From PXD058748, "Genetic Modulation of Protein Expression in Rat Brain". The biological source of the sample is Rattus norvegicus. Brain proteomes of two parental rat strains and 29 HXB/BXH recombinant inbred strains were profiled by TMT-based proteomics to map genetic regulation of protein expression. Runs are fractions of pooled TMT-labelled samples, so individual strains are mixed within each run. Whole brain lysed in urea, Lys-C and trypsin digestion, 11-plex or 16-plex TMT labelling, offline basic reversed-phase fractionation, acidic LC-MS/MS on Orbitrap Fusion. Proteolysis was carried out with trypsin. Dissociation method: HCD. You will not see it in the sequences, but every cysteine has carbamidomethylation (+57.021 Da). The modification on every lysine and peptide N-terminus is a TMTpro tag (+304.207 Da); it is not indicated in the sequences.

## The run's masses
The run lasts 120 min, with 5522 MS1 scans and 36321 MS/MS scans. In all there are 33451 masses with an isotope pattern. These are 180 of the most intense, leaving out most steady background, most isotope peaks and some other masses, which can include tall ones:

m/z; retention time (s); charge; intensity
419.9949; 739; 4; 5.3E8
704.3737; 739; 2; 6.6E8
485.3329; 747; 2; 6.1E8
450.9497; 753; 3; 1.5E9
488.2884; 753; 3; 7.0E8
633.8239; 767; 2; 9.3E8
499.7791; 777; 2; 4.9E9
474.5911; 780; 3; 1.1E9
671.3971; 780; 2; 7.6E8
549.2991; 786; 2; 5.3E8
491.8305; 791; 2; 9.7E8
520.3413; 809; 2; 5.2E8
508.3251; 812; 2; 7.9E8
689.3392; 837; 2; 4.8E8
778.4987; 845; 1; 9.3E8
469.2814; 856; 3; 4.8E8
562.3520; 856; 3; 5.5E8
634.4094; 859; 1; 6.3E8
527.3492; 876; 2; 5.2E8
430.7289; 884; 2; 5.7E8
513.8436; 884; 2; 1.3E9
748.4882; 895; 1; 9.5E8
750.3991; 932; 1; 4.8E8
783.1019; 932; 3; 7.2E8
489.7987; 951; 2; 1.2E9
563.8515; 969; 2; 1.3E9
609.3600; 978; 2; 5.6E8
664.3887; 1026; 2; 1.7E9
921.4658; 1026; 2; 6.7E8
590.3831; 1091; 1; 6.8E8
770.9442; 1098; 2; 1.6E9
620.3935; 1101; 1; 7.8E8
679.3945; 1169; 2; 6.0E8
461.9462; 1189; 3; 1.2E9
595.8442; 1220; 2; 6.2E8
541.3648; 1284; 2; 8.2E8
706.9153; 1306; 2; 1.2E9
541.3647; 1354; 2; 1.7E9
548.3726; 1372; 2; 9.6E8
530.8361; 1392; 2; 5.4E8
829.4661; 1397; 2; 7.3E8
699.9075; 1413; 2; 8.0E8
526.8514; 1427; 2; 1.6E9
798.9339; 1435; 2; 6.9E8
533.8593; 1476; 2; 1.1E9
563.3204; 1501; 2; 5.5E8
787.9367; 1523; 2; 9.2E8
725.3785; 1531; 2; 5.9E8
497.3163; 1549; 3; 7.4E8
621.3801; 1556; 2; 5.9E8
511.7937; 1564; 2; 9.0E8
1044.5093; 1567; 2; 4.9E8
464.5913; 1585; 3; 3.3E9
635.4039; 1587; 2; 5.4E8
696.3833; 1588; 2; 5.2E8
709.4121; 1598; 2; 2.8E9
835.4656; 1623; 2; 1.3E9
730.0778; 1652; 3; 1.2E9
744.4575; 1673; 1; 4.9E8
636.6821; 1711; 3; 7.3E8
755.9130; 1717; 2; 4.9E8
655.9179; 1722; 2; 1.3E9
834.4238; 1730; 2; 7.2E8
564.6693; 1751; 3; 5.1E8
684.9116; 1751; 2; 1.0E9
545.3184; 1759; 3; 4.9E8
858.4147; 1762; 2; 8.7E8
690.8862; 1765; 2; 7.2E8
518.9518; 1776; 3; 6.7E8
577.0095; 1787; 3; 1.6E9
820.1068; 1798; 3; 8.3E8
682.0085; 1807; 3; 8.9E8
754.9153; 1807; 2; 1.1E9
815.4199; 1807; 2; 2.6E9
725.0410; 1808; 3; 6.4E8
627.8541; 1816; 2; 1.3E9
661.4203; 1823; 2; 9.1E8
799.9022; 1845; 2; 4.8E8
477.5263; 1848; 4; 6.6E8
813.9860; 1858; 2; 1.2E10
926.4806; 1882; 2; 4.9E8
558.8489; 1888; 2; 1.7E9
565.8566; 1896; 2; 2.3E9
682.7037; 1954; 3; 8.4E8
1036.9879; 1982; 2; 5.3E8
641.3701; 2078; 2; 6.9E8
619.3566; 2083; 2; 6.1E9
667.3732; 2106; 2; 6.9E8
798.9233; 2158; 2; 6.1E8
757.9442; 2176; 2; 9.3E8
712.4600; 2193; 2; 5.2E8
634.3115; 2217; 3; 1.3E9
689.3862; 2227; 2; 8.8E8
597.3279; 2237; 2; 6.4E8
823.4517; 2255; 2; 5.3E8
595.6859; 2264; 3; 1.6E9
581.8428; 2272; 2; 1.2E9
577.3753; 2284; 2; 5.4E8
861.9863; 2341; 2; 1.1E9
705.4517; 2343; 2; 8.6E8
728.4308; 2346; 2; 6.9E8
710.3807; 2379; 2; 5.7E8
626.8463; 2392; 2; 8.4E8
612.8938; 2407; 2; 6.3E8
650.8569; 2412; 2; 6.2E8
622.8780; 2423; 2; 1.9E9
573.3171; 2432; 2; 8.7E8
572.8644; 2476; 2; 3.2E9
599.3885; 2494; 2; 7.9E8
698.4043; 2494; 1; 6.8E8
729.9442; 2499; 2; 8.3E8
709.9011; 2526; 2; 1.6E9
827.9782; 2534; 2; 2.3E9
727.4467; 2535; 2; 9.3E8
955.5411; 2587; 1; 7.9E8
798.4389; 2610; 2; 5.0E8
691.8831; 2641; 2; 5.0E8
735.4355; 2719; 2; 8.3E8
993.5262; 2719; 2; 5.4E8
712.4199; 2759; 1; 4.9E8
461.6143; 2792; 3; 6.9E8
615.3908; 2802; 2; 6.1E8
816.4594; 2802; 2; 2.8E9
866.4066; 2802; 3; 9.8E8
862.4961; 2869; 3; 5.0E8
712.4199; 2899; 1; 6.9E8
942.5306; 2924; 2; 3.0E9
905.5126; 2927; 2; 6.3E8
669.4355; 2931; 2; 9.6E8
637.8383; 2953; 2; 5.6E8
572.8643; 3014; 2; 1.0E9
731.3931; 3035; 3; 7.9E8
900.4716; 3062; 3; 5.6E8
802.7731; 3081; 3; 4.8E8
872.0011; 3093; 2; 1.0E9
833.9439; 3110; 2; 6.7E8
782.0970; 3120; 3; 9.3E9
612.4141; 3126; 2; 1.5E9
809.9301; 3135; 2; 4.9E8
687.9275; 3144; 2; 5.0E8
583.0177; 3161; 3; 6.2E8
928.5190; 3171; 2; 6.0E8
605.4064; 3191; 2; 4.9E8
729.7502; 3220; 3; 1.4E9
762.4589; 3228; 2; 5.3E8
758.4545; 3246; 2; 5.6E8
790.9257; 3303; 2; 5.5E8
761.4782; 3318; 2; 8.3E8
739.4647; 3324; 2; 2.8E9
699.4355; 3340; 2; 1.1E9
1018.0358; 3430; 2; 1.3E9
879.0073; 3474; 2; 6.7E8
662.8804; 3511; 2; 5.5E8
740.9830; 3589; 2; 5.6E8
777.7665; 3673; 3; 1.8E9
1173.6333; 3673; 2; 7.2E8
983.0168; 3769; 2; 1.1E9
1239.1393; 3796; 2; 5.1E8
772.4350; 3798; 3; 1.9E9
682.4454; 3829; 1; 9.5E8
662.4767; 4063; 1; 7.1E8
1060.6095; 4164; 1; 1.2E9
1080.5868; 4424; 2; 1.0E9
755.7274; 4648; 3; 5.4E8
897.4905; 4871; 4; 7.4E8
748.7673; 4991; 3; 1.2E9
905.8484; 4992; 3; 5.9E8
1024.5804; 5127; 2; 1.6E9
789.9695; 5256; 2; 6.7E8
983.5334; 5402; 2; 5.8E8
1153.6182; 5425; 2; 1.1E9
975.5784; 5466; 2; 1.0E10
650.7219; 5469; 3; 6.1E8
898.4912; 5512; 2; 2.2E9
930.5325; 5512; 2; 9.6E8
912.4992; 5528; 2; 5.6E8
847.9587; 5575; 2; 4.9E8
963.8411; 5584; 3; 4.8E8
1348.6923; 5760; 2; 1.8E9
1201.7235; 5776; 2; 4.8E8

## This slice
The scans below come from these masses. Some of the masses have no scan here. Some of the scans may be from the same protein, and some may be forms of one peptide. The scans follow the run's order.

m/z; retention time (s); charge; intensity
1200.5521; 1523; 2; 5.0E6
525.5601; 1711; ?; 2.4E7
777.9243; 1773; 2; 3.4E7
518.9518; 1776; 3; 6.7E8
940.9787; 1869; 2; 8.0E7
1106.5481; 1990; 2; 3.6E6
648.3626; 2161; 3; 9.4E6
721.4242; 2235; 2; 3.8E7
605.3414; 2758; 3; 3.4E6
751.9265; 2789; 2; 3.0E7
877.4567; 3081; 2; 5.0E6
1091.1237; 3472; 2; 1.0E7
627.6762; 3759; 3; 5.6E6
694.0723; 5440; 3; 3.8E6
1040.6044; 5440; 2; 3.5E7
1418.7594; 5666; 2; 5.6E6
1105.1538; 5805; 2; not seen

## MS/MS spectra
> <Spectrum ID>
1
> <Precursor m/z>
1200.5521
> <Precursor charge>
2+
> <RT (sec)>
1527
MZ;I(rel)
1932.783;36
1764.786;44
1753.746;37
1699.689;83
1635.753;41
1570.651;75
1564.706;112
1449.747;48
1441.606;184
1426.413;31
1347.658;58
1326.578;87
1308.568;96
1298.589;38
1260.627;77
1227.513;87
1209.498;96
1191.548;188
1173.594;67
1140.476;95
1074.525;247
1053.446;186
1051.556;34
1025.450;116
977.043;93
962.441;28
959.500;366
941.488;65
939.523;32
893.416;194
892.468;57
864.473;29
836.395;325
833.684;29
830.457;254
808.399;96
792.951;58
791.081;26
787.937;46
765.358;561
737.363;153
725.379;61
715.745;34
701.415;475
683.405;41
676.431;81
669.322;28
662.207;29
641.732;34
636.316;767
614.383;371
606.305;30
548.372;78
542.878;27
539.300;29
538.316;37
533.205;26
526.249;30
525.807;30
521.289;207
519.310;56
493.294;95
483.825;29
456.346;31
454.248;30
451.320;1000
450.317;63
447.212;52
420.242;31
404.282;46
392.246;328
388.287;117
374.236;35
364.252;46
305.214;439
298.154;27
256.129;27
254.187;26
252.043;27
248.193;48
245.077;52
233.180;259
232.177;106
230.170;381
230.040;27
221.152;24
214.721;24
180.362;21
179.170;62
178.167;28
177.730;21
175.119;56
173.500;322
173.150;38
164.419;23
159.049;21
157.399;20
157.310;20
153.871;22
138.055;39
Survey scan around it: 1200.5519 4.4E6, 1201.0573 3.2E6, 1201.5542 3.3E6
Proposed peptides: {"SEDEAGCSSVDEESYK": "confident"}
Identified fragments: y_1 451.320; b_3 636.316; b_4 765.358; y_3 701.415; intact tag 305.214; y_2 614.383; y_5 959.500; b_1 392.246; b_5 836.395; y_4 830.457; y_6 1074.525; b_2 521.289; b_6 893.416; prec-H2O++ 1191.548; b_7 1053.446; b_11 1441.606; a_4 737.363; a_7 1025.450; y_11 1564.706; b_9-H2O 1209.498; a_5 808.399; b_10-H2O 1308.568; a_2 493.294; b_8 1140.476; b_9 1227.513; b_10 1326.578; b_13 1699.689; y_8 1260.627; b_12 1570.651; y_7 1173.594; y_5-H2O 941.488; y_9 1347.658; internal ED 245.077; a_1 364.252; y_13 1764.786; y_3-H2O 683.405; y_12 1635.753; a_10 1298.589

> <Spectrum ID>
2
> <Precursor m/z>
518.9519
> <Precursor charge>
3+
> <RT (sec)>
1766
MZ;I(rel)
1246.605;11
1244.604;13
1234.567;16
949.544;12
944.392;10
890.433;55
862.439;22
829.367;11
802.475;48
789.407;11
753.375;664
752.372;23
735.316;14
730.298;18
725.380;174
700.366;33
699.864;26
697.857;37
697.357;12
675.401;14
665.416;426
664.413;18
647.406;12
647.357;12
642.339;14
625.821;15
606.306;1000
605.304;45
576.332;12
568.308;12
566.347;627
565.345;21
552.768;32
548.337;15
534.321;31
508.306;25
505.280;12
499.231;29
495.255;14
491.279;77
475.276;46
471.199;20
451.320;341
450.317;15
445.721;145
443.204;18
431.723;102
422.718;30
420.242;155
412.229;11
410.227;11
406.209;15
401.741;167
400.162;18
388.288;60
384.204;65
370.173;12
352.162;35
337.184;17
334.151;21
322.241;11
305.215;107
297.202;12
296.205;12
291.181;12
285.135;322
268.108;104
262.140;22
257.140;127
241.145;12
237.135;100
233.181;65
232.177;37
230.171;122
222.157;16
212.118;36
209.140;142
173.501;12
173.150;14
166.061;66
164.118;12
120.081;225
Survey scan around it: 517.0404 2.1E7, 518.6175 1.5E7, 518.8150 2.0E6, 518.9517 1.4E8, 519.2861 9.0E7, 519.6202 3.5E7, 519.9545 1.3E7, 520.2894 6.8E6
Proposed peptides: {"DADFHVDK": "confident"}
Identified fragments: b_3 606.306; b_4 753.375; y_2 566.347; y_3 665.416; y_1 451.320; internal FH 285.135; immonium F 120.081; a_4 725.380; y_4++ 401.741; b_1 420.242; b_5++ 445.721; internal HV-CO 209.140; internal FH-CO 257.140; intact tag 305.215; internal HV 237.135; b_2 491.279; internal FHV 384.204; b_5 890.433; y_4 802.475; y_5++ 475.276; internal HVD 352.162; b_7++ 552.768; internal DFHV 499.231; a_5 862.439; internal ADFH 471.199; internal DFH 400.162; y_2-H2O 548.337; b_6++ 495.255; y_3-H2O 647.406; y_7++ 568.308; y_5 949.544

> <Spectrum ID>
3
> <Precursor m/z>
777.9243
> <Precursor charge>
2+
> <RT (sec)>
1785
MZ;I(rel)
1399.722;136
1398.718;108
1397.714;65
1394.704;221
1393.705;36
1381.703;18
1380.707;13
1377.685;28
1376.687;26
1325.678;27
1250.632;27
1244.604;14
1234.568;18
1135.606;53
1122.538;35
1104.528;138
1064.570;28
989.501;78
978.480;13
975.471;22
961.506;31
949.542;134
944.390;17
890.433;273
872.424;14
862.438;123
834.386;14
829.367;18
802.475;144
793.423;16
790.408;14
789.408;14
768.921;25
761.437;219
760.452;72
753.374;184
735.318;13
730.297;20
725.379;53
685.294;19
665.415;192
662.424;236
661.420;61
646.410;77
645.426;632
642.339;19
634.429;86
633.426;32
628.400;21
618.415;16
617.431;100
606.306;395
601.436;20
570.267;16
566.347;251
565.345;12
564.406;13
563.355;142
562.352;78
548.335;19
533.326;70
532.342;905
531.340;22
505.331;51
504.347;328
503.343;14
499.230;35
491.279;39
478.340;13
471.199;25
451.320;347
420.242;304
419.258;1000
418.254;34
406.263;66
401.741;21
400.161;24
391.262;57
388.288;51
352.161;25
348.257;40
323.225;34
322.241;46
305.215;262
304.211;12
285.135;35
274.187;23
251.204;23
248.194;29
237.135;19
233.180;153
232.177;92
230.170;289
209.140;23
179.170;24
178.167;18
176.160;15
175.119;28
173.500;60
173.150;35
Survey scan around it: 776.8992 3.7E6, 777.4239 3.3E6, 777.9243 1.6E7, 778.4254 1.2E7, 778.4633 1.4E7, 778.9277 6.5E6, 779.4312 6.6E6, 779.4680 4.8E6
Same neutral mass as scan 2, in a different charge state and at about the same time. Shared peaks include that scan's b_4, b_5, y_1, y_2, y_3, y_4, y_4++ and y_5.
Proposed peptides: {"DADFHVDK": "confident"}
Identified fragments: b_3 606.306; y_1 451.320; b_1 420.242; b_5 890.433; intact tag 305.215; y_2 566.347; y_3 665.415; b_4 753.374; y_4 802.475; b_7 1104.528; y_5 949.542; a_5 862.438; b_6 989.501; y_7 1135.606; a_4 725.379; b_2 491.279; internal DFHV 499.230; a_6 961.506; y_6 1064.570; prec-H2O++ 768.921; internal HVD 352.161; internal ADFH 471.199; internal DFH 400.161; y_4++ 401.741; y_2-H2O 548.335; b_5-H2O 872.424

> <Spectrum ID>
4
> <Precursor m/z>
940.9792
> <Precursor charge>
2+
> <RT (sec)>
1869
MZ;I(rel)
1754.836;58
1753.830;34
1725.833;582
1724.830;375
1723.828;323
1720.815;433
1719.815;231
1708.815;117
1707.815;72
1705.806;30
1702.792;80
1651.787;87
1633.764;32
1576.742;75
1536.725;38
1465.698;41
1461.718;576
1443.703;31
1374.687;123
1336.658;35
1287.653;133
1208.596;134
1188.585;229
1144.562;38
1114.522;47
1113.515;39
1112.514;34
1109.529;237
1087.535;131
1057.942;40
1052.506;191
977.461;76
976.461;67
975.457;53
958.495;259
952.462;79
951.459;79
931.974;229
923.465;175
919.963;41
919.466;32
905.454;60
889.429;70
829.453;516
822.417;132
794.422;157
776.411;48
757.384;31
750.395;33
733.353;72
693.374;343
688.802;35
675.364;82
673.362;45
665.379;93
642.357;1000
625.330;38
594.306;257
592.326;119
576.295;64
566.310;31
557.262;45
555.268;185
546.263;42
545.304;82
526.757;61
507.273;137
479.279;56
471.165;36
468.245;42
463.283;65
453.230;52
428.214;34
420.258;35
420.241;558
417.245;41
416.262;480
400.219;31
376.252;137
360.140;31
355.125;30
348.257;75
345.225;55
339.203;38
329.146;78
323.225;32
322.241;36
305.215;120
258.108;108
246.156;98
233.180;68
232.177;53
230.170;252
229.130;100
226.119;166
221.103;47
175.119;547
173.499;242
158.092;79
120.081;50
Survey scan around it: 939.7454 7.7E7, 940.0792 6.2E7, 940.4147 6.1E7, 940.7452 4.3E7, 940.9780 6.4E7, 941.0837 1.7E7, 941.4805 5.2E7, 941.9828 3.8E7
Proposed peptides: {"DSSVTEEGVQEAVAR": "confident"}
Identified fragments: y_14 1461.718; b_1 420.241; y_1 175.119; y_8 829.453; y_4 416.262; b_4 693.374; y_9 958.495; b_3 594.306; b_8 1109.529; prec-H2O++ 931.974; y_11 1188.585; b_7 1052.506; b_6 923.465; b_5 794.422; b_2 507.273; b_9 1208.596; y_12 1287.653; y_10 1087.535; y_13 1374.687; intact tag 305.215; internal QE 258.108; y_2-NH3 229.130; y_2 246.156; a_4 665.379; y_5 545.304; b_4-H2O 675.364; y_1-NH3 158.092; internal QEA 329.146; b_3-H2O 576.295; b_6-H2O 905.454; a_2 479.279; y_3 345.225; b_5-H2O 776.411; y_6 673.362; b_11 1465.698; b_12 1536.725; b_10 1336.658; internal VQEA 428.214; internal TEE 360.140; y_14-H2O 1443.703; a_3 566.310
Likely co-fragmented peptide: ASETEENGSDSFM(ox)HSMDPQLER, charge 3, m/z 939.74; its peaks: y_3 417.245; b_2 463.283; b_3 592.326; y_5 642.357; y_6 757.384; b_5 822.417; b_6 951.459; y_8 975.457; y_9 1112.514

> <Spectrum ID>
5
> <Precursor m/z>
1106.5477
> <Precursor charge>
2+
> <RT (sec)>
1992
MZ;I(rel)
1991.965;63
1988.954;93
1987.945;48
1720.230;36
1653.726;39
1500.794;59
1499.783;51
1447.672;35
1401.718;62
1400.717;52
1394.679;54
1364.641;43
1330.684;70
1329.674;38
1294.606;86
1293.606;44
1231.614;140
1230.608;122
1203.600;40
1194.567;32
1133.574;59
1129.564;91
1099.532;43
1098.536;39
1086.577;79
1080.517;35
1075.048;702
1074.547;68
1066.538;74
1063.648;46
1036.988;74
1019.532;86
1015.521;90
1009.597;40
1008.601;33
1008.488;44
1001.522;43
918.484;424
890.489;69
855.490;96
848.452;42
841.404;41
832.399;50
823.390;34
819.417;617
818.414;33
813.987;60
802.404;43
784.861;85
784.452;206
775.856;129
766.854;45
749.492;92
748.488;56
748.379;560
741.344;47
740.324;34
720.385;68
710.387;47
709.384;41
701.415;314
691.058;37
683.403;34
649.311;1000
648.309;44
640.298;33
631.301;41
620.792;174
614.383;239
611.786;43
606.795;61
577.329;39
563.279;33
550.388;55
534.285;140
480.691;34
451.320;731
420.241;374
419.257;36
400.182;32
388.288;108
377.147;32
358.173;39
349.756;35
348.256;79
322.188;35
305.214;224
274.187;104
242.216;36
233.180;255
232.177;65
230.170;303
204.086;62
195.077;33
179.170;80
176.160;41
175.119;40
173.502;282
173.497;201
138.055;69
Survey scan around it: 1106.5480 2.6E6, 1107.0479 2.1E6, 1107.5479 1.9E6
Proposed peptides: {"DNDVAVTNCAM(ox)SYK": "confident"}
Identified fragments: b_3 649.311; y_1 451.320; b_5 819.417; b_4 748.379; b_6 918.484; b_1 420.241; y_3 701.415; y_2 614.383; intact tag 305.214; y_4-CH4SO 784.452; y_8-CH4SO 13C 1231.614; b_2 534.285; y_8-CH4SO 1230.608; y_5-CH4SO 855.490; y_7-CH4SO 1129.564; y_6-CH4SO 1015.521; b_7 1019.532; y_8 1294.606; a_6 890.489; a_4 720.385; prec-CH4SO++ 1074.547; y_10-CH4SO 13C 1401.718; b_8 1133.574; y_11-CH4SO 13C 1500.794; y_10-CH4SO 1400.717; y_11-CH4SO 1499.783; b_9 1293.606; b_7-H2O 1001.522; b_10 1364.641; y_4 848.452; b_3-H2O 631.301; y_9-CH4SO 1329.674; b_11-CH4SO 1447.672; y_3-H2O 683.403; internal NDVA 400.182

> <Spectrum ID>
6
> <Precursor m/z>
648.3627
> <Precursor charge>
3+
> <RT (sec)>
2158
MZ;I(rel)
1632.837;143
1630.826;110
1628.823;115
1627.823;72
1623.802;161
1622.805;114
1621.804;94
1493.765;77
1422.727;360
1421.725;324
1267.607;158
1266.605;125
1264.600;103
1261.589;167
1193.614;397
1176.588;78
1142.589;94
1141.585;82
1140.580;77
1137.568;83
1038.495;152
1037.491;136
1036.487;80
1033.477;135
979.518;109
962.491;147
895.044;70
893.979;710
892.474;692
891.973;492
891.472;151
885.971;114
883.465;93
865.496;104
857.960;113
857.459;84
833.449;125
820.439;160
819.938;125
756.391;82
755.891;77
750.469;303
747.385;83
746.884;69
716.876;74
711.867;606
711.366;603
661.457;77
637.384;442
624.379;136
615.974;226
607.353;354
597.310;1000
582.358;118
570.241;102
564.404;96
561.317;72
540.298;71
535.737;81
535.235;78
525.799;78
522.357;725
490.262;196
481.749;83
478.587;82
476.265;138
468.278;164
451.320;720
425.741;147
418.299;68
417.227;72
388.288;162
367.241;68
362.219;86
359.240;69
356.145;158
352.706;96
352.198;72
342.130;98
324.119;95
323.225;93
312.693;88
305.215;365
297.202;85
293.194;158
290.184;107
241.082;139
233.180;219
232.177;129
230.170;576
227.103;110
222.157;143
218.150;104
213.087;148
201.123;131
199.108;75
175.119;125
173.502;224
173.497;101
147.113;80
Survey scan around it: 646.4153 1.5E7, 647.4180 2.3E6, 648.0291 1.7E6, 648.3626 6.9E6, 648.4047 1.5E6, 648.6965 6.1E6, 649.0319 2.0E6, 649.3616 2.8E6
Proposed peptides: {"YRPEEVDIDAK": "confident"}
Identified fragments: b_7++ 597.310; y_2 522.357; y_1 451.320; b_9++ 13C 711.867; b_9++ 711.366; y_3 637.384; b_7 1193.614; intact tag 305.215; b_9 13C 1422.727; b_2-NH3 607.353; b_9 1421.725; y_4 750.469; b_5++ 490.262; b_1 468.278; internal PEE 356.145; b_5-NH3 962.491; b_4++ 425.741; b_2 624.379; b_4-NH3 833.449; b_5 979.518; y_5 865.496; internal PEEVD 570.241; b_3-NH3++ 352.706; b_2++ 312.693; b_10++ 13C 747.385; b_5-NH3++ 481.749; b_7-NH3 1176.588; b_4-NH3++ 417.227; b_10++ 746.884

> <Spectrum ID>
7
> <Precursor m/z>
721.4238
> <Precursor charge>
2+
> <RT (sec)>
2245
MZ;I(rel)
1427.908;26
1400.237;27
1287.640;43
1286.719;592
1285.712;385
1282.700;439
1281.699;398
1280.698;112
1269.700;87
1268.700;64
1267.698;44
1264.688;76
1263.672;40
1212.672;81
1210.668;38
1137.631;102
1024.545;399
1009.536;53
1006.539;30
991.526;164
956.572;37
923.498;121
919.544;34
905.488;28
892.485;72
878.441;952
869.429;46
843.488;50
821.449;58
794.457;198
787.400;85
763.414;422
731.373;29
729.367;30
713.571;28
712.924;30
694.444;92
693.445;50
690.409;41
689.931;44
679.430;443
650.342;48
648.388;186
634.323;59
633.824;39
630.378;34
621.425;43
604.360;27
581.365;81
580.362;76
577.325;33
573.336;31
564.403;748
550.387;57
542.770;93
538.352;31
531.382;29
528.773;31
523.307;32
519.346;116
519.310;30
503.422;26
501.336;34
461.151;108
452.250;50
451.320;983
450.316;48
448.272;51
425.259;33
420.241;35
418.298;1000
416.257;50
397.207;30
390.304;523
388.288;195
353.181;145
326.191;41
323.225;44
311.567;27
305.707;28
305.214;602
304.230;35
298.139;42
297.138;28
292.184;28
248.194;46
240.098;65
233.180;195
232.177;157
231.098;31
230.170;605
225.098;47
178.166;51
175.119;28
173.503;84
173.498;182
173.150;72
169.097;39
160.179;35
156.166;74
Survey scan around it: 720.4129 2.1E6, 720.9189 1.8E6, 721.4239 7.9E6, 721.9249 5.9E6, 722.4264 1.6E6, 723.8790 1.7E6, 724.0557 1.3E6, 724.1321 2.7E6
Proposed peptides: {"ITEDDIK": "possible", "LTEDDIK": "possible"}
The sequence fits with Ile and with Leu.
Identified fragments under the best match: b_1 418.298; y_1 451.320; b_5 878.441; y_2 564.403; intact tag 305.214; a_1 390.304; y_3 679.430; b_4 763.414; y_6 1024.545; y_4 794.457; b_3 648.388; b_6 991.526; y_5 923.498; b_2 519.346; internal TEDD 461.151; b_3-H2O 630.378; b_2-H2O 501.336; internal TE 231.098; y_6-H2O 1006.539; y_5-H2O 905.488

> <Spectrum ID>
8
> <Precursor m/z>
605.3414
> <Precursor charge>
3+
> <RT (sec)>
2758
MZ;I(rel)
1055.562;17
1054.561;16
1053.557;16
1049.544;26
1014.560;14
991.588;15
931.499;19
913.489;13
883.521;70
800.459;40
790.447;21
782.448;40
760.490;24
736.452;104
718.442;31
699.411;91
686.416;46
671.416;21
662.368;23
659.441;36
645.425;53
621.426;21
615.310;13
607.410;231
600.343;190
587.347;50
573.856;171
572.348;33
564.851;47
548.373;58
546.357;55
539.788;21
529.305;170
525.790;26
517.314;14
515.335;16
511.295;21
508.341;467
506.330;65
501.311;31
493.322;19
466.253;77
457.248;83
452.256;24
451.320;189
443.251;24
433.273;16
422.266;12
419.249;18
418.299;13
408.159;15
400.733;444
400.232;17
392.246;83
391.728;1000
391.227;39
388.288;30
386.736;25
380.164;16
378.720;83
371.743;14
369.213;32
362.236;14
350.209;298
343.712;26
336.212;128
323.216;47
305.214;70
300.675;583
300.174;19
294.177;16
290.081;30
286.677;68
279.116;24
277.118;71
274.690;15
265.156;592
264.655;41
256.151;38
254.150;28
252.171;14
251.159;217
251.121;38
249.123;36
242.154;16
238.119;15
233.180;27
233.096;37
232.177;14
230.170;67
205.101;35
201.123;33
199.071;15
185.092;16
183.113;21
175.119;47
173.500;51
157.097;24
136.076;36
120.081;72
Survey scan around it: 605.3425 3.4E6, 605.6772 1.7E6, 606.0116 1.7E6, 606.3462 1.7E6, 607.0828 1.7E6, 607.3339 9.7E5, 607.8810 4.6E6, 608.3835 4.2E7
Proposed peptides: {"SHAVTMFEVGK": "confident"}
Identified fragments: b_5-H2O++ 391.728; b_2++ 265.156; b_3++ 300.675; y_2 508.341; b_5++ 400.733; b_4++ 350.209; y_3 607.410; b_3 600.343; y_1 451.320; b_2 529.305; y_4 736.452; b_4 699.411; b_6-H2O++ 457.248; b_1 392.246; b_6++ 466.253; immonium F 120.081; internal FE 277.118; intact tag 305.214; y_5 883.521; b_5-H2O 782.448; b_5 800.459; b_2-H2O++ 256.151; internal MF-CO 251.121; internal TM 233.096; internal FE-CO 249.123; internal TM-CO 205.101; a_3 572.348; internal VT 201.123; a_2 501.311; y_4-H2O 718.442; internal MF 279.116; internal VG 157.097; b_2-H2O 511.295; internal VT-H2O 183.113; b_7++ 539.788; a_4 671.416; b_6 931.499; internal TMF 380.164; internal MFE 408.159; y_6 1014.560; b_6-H2O 913.489

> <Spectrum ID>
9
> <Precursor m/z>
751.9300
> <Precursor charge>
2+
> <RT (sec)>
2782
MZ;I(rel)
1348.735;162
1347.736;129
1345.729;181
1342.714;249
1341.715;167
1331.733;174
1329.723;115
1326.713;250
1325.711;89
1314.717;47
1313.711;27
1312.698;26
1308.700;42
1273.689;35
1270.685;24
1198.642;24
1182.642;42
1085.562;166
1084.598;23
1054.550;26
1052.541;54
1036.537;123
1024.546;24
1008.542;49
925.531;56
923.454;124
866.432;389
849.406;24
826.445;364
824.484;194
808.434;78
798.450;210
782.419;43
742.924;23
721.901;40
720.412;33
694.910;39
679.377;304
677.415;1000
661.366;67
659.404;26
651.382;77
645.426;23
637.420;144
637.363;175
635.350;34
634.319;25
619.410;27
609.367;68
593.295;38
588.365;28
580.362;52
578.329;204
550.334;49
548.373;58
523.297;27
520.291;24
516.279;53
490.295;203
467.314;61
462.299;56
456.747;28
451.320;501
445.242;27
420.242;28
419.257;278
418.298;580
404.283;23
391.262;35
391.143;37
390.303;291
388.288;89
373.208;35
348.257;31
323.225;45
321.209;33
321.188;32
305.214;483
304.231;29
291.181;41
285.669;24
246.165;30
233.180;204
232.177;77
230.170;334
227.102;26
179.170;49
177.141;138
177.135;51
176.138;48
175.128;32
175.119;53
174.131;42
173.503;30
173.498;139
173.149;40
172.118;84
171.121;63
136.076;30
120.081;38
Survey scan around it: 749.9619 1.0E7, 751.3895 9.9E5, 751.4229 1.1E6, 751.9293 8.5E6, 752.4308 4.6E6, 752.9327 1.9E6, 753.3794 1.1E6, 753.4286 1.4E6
Proposed peptides: {"ICTFPEK": "confident"}
Identified fragments: y_3 677.415; b_1 418.298; y_1 451.320; intact tag 305.214; b_4 826.445; b_3 679.377; a_1 390.303; a_4 798.450; b_2 578.329; y_4 824.484; y_6 1085.562; b_4-H2O 808.434; a_3 651.382; b_3-H2O 661.366; y_5 925.531; b_6 1052.541; y_2 580.362; a_2 550.334; immonium F 120.081; y_3-H2O 659.404; a_6 1024.546; prec-H2O++ 742.924

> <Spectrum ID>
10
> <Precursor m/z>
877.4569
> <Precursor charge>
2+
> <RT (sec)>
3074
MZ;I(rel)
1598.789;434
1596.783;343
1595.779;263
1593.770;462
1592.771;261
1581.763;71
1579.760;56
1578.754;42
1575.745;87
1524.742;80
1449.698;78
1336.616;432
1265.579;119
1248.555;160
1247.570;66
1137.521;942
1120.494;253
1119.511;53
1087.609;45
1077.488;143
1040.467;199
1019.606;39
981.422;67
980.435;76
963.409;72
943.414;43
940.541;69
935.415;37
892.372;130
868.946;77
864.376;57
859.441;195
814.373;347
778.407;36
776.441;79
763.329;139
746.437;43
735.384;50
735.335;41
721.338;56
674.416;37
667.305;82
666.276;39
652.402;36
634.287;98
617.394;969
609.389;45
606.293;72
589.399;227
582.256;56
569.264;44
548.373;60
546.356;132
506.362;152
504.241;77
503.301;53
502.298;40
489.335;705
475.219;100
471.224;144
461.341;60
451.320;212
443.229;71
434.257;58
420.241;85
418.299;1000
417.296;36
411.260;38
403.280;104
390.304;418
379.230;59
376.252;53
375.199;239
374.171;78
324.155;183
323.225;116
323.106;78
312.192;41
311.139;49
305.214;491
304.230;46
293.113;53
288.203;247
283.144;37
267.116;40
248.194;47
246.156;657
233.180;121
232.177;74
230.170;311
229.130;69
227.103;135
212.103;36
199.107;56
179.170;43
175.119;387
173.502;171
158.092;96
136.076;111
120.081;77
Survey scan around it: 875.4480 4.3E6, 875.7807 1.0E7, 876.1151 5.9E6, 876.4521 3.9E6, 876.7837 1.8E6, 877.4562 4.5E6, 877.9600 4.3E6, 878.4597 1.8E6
Proposed peptides: {"LAQPPEFYEEAR": "confident"}
Identified fragments: b_1 418.299; b_3 617.394; y_9 1137.521; b_2 489.335; y_2 246.156; intact tag 305.214; y_11 1336.616; a_1 390.304; y_1 175.119; y_6 814.373; y_9-NH3 1120.494; y_3 375.199; a_3 589.399; y_8 1040.467; internal PPE 324.155; y_10-NH3 1248.555; internal PPEF 471.224; internal PPEFYE 763.329; internal PE 227.103; y_10 1265.579; immonium Y 136.076; internal PPEFY 634.287; y_1-NH3 158.092; y_5 667.305; internal PEF 374.171; prec-NH3++ 868.946; immonium F 120.081; y_4 504.241; b_6 940.541; y_2-NH3 229.130; y_10-H2O 1247.570; a_2 461.341; internal PE-CO 199.107; y_9-H2O 1119.511; internal YE 293.113; internal FY 311.139; b_7 1087.609; y_9++ 569.264; y_7 943.414; internal PEFYE 666.276; internal FY-CO 283.144

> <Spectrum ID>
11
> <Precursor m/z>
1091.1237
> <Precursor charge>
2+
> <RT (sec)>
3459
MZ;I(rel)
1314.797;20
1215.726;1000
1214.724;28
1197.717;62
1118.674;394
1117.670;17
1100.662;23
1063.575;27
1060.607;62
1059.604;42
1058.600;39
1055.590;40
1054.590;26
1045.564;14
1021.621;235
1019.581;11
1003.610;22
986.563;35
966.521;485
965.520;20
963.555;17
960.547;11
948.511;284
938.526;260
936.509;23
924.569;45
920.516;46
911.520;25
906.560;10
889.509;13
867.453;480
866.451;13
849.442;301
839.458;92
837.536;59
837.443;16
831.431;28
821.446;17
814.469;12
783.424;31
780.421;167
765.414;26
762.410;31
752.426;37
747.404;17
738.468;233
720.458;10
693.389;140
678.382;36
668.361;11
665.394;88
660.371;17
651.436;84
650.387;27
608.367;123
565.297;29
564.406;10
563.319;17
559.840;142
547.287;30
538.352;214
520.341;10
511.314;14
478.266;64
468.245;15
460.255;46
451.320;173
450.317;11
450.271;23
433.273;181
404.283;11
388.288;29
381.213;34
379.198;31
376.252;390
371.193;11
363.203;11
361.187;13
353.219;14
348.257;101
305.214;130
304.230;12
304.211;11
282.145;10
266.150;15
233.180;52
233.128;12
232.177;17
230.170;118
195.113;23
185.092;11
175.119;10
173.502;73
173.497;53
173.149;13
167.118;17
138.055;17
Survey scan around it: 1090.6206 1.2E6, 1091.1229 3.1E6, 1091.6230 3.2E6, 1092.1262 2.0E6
Proposed peptides: {"AGPYSSVPPPSVSLSK": "confident"}
Identified fragments: y_9 1215.726; b_7 966.521; b_6 867.453; y_8 1118.674; b_1 376.252; b_6-H2O 849.442; b_7-H2O 948.511; a_7 938.526; y_7 1021.621; y_4 738.468; y_2 538.352; b_2 433.273; y_1 451.320; b_5 780.421; y_8++ 559.840; b_4 693.389; intact tag 305.214; y_9++ 608.367; a_1 348.257; a_6 839.458; a_4 665.394; y_3 651.436; internal PPPSV 478.266; y_9-H2O 1197.717; y_5 837.536; y_6 924.569; a_5 752.426; internal SVPP 381.213; b_5-H2O 762.410; internal PPPS 379.198; internal PPPSVS 565.297; b_8 1063.575; internal PP 195.113; y_8-H2O 1100.662; y_7-H2O 1003.610; y_10 1314.797; internal PP-CO 167.118; internal PPSVS 468.245; b_8-H2O 1045.564; internal SSVP 371.193; internal PS 185.092; y_2-H2O 520.341; y_4-H2O 720.458; internal PPS 282.145; y_6-H2O 906.560

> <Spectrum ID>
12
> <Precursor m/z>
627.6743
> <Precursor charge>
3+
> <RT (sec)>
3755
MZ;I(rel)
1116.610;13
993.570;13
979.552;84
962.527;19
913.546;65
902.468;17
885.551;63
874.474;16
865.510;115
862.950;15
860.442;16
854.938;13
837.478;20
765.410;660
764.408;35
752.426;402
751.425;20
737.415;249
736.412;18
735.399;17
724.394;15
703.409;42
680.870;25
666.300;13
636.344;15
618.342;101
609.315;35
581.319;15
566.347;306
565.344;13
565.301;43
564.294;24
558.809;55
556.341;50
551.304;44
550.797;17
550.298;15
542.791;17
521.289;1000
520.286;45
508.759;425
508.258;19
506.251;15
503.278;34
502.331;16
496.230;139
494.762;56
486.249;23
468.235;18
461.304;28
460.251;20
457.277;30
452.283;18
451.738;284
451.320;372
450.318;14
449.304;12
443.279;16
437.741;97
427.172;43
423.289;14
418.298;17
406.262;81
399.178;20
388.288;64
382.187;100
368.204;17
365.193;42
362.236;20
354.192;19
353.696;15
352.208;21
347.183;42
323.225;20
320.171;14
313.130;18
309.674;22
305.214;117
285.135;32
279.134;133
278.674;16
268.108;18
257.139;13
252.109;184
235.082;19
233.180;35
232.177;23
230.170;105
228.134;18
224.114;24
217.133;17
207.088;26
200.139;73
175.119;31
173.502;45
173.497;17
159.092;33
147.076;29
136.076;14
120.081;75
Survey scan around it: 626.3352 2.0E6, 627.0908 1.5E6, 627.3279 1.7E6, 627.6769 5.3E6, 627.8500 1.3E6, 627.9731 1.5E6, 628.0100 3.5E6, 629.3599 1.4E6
Proposed peptides: {"TDPFHNIWDK": "confident"}
Identified fragments: b_2 521.289; b_4 765.410; b_6++ 508.759; y_3 752.426; y_1 451.320; y_2 566.347; b_5++ 451.738; a_4 737.415; internal HN 252.109; internal PFHN 496.230; intact tag 305.214; y_4 865.510; b_3 618.342; internal PFH 382.187; y_5 979.552; b_1 406.262; immonium F 120.081; internal NI-CO 200.139; y_6++ 558.809; b_7++ 565.301; internal HNI 365.193; internal PFHNI 609.315; b_2-H2O 503.278; immonium W 159.092; internal FH 285.135; y_8++ 680.870; internal HN-CO 224.114; internal FHN 399.178; y_5-NH3 962.527; internal NI 228.134; y_6-NH3++ 13C 550.797; b_5 902.468; y_3-NH3 735.399; y_3-NH3++ 368.204; a_5 874.474; y_6-NH3++ 550.298; internal FH-CO 257.139; y_6 1116.610

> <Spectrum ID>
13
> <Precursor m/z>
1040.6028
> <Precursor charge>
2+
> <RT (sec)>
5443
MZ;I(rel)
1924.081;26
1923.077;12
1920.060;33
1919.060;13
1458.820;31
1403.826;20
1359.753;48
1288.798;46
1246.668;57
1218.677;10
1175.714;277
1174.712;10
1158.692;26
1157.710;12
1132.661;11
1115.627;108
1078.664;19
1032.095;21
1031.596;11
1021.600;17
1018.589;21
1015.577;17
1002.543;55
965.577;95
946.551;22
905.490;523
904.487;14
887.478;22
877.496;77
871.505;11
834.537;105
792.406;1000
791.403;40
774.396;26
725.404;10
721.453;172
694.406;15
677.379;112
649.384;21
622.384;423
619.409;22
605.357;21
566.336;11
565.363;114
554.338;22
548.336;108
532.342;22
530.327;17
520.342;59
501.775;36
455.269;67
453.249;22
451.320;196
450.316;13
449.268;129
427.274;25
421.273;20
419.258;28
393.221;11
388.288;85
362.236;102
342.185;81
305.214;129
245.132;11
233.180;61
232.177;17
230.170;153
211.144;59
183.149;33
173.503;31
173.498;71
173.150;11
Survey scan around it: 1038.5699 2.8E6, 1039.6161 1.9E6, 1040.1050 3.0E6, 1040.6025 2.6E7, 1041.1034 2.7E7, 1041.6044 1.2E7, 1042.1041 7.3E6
Proposed peptides: {"GSVEDIPIMLVGNK": "confident"}
Identified fragments: b_5 792.406; b_6 905.490; y_3 622.384; y_8 1175.714; y_1 451.320; y_4 721.453; b_2 449.268; intact tag 305.214; y_2 565.363; b_4 677.379; b_3 548.336; b_8 1115.627; y_5 834.537; b_1 362.236; y_6 965.577; internal PIM 342.185; a_6 877.496; internal IPIM 455.269; internal IP 211.144; a_3 520.342; b_9 1246.668; b_7 1002.543; b_10 1359.753; y_9 1288.798; internal IP-CO 183.149; b_11 1458.820; b_5-H2O 774.396; y_8-NH3 1158.692; b_6-H2O 887.478; internal PIMLV 554.338; y_3-NH3 605.357; a_4 649.384; prec-NH3++ 1032.095; a_2 421.273; y_10 1403.826; y_7 1078.664; b_3-H2O 530.327; internal IM 245.132; prec-H2O++ 1031.596; a_9 1218.677

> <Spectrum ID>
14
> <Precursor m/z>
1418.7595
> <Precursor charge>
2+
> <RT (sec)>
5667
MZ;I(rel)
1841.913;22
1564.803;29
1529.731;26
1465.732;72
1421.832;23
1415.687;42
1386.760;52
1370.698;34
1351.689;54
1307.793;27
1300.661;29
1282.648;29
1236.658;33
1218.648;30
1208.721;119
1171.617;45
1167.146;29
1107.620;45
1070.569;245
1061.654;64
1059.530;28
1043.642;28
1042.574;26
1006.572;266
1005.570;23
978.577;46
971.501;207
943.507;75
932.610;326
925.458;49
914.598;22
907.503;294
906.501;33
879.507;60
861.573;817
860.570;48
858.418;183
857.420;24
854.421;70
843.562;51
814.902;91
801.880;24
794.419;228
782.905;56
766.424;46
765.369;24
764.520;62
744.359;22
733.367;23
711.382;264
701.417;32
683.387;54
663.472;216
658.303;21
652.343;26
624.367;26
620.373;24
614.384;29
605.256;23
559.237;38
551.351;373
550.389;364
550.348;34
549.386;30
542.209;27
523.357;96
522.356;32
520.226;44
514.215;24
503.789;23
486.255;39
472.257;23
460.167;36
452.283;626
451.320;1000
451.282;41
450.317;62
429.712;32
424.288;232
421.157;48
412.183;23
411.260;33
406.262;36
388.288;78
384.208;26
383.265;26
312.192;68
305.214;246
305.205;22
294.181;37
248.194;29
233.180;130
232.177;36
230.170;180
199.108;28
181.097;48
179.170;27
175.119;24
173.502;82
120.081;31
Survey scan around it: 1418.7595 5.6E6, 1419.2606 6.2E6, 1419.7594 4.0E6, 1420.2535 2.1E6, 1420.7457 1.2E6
Proposed peptides: {"FVCM(ox)LVTEDNVFEAPTLVK": "confident"}
Identified fragments: y_1 451.320; y_5 861.573; b_1 452.283; b_2 551.351; y_2 550.389; y_6 932.610; b_5-CH4SO 907.503; b_6-CH4SO 1006.572; b_3 711.382; intact tag 305.214; b_6 1070.569; a_1 424.288; b_4-CH4SO 794.419; y_3 663.472; b_5 971.501; b_4 858.418; y_8 1208.721; a_2 523.357; a_5 943.507; b_10-CH4SO 1465.732; internal PTL 312.192; y_7 1061.654; y_4 764.520; b_9-CH4SO 1351.689; a_3 683.387; prec-CH4SO++ 1386.760; y_5-H2O 843.562; internal CM(ox)L 421.157; internal PT-H2O 181.097; b_7 1171.617; b_7-CH4SO 1107.620; internal VCM(ox)L 520.226; b_9 1415.687; internal PTL-H2O 294.181; internal TEDN 460.167; b_8-CH4SO 1236.658; internal PTLV 411.260; immonium F 120.081; b_11-CH4SO 1564.803; b_8 1300.661; b_8-H2O 1282.648; y_7-H2O 1043.642; internal PT 199.108; y_9 1307.793; a_6 1042.574; b_10 1529.731; y_10 1421.832; y_6-H2O 914.598

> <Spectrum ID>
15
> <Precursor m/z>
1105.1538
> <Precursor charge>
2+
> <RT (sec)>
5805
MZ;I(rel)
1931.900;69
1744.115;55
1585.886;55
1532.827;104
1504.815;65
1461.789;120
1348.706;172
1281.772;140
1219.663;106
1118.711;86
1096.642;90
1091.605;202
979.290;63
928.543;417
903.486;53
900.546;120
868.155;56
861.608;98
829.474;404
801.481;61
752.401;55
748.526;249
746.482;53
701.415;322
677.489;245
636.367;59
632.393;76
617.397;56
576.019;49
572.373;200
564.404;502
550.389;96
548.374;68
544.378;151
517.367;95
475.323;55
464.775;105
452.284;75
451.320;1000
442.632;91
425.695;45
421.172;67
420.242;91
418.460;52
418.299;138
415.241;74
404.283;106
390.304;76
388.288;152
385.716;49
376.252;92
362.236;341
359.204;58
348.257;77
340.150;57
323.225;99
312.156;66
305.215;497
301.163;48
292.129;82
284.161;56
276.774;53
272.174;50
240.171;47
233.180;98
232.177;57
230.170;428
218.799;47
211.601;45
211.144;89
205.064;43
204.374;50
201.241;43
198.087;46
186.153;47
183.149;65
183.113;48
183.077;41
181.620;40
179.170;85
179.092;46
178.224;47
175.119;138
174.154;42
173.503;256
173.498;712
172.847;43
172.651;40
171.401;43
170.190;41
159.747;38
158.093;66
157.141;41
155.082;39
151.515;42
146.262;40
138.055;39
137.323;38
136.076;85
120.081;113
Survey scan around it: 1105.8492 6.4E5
Proposed peptides: {"GPIEQVYQEIAILK": "confident"}
Identified fragments: y_1 451.320; y_2 564.404; intact tag 305.215; b_6 928.543; b_5 829.474; b_1 362.236; b_4 701.415; y_4 748.526; y_3 677.489; b_7 1091.605; b_3 572.373; b_9 1348.706; a_3 544.378; y_8 1281.772; a_6 900.546; b_10 1461.789; b_8 1219.663; b_11 1532.827; y_5 861.608; prec-NH3++ 1096.642; internal PI 211.144; y_7 1118.711; immonium Y 136.076; internal YQ 292.129; internal YQE 421.172; internal PI-CO 183.149; a_5 801.481

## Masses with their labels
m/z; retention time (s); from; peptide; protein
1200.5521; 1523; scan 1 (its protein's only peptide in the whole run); SEDEAGCSSVDEESYK; Rsrc2 (rests on one peptide)
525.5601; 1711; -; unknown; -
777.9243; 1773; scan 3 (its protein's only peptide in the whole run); DADFHVDK; Serpina1 (rests on one peptide)
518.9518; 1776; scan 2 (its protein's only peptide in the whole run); DADFHVDK; Serpina1 (rests on one peptide)
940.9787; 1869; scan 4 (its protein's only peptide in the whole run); DSSVTEEGVQEAVAR; Mcat (rests on one peptide)
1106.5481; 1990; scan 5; DNDVAVTNCAM(ox)SYK; Tnr
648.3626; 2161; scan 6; YRPEEVDIDAK; Plekha5
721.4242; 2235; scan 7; ITEDDIK (I or L uncertain); Fam91a1 (or a close relative)
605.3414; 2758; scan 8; SHAVTMFEVGK; Fam91a1
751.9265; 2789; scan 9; ICTFPEK; Fam91a1
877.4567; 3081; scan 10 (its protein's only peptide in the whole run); LAQPPEFYEEAR; Jcad (rests on one peptide)
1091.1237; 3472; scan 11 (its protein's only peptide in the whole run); AGPYSSVPPPSVSLSK; Nolc1 (rests on one peptide)
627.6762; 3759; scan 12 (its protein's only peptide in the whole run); TDPFHNIWDK; Ptdss2 (rests on one peptide)
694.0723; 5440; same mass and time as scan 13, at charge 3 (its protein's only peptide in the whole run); GSVEDIPIMLVGNK; Diras1 (rests on one peptide)
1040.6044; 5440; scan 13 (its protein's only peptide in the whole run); GSVEDIPIMLVGNK; Diras1 (rests on one peptide)
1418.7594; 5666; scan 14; FVCM(ox)LVTEDNVFEAPTLVK; Alcam
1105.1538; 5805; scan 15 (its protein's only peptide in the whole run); GPIEQVYQEIAILK; Camkk2 (rests on one peptide)

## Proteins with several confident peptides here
- Scans 7, 8 and 9: 3 peptides of Fam91a1 protein (Fam91a1, B2RYP3). These scans cover residues 177-190 and 401-411 of its 838 residues. 1 of the peptides could also come from a close relative.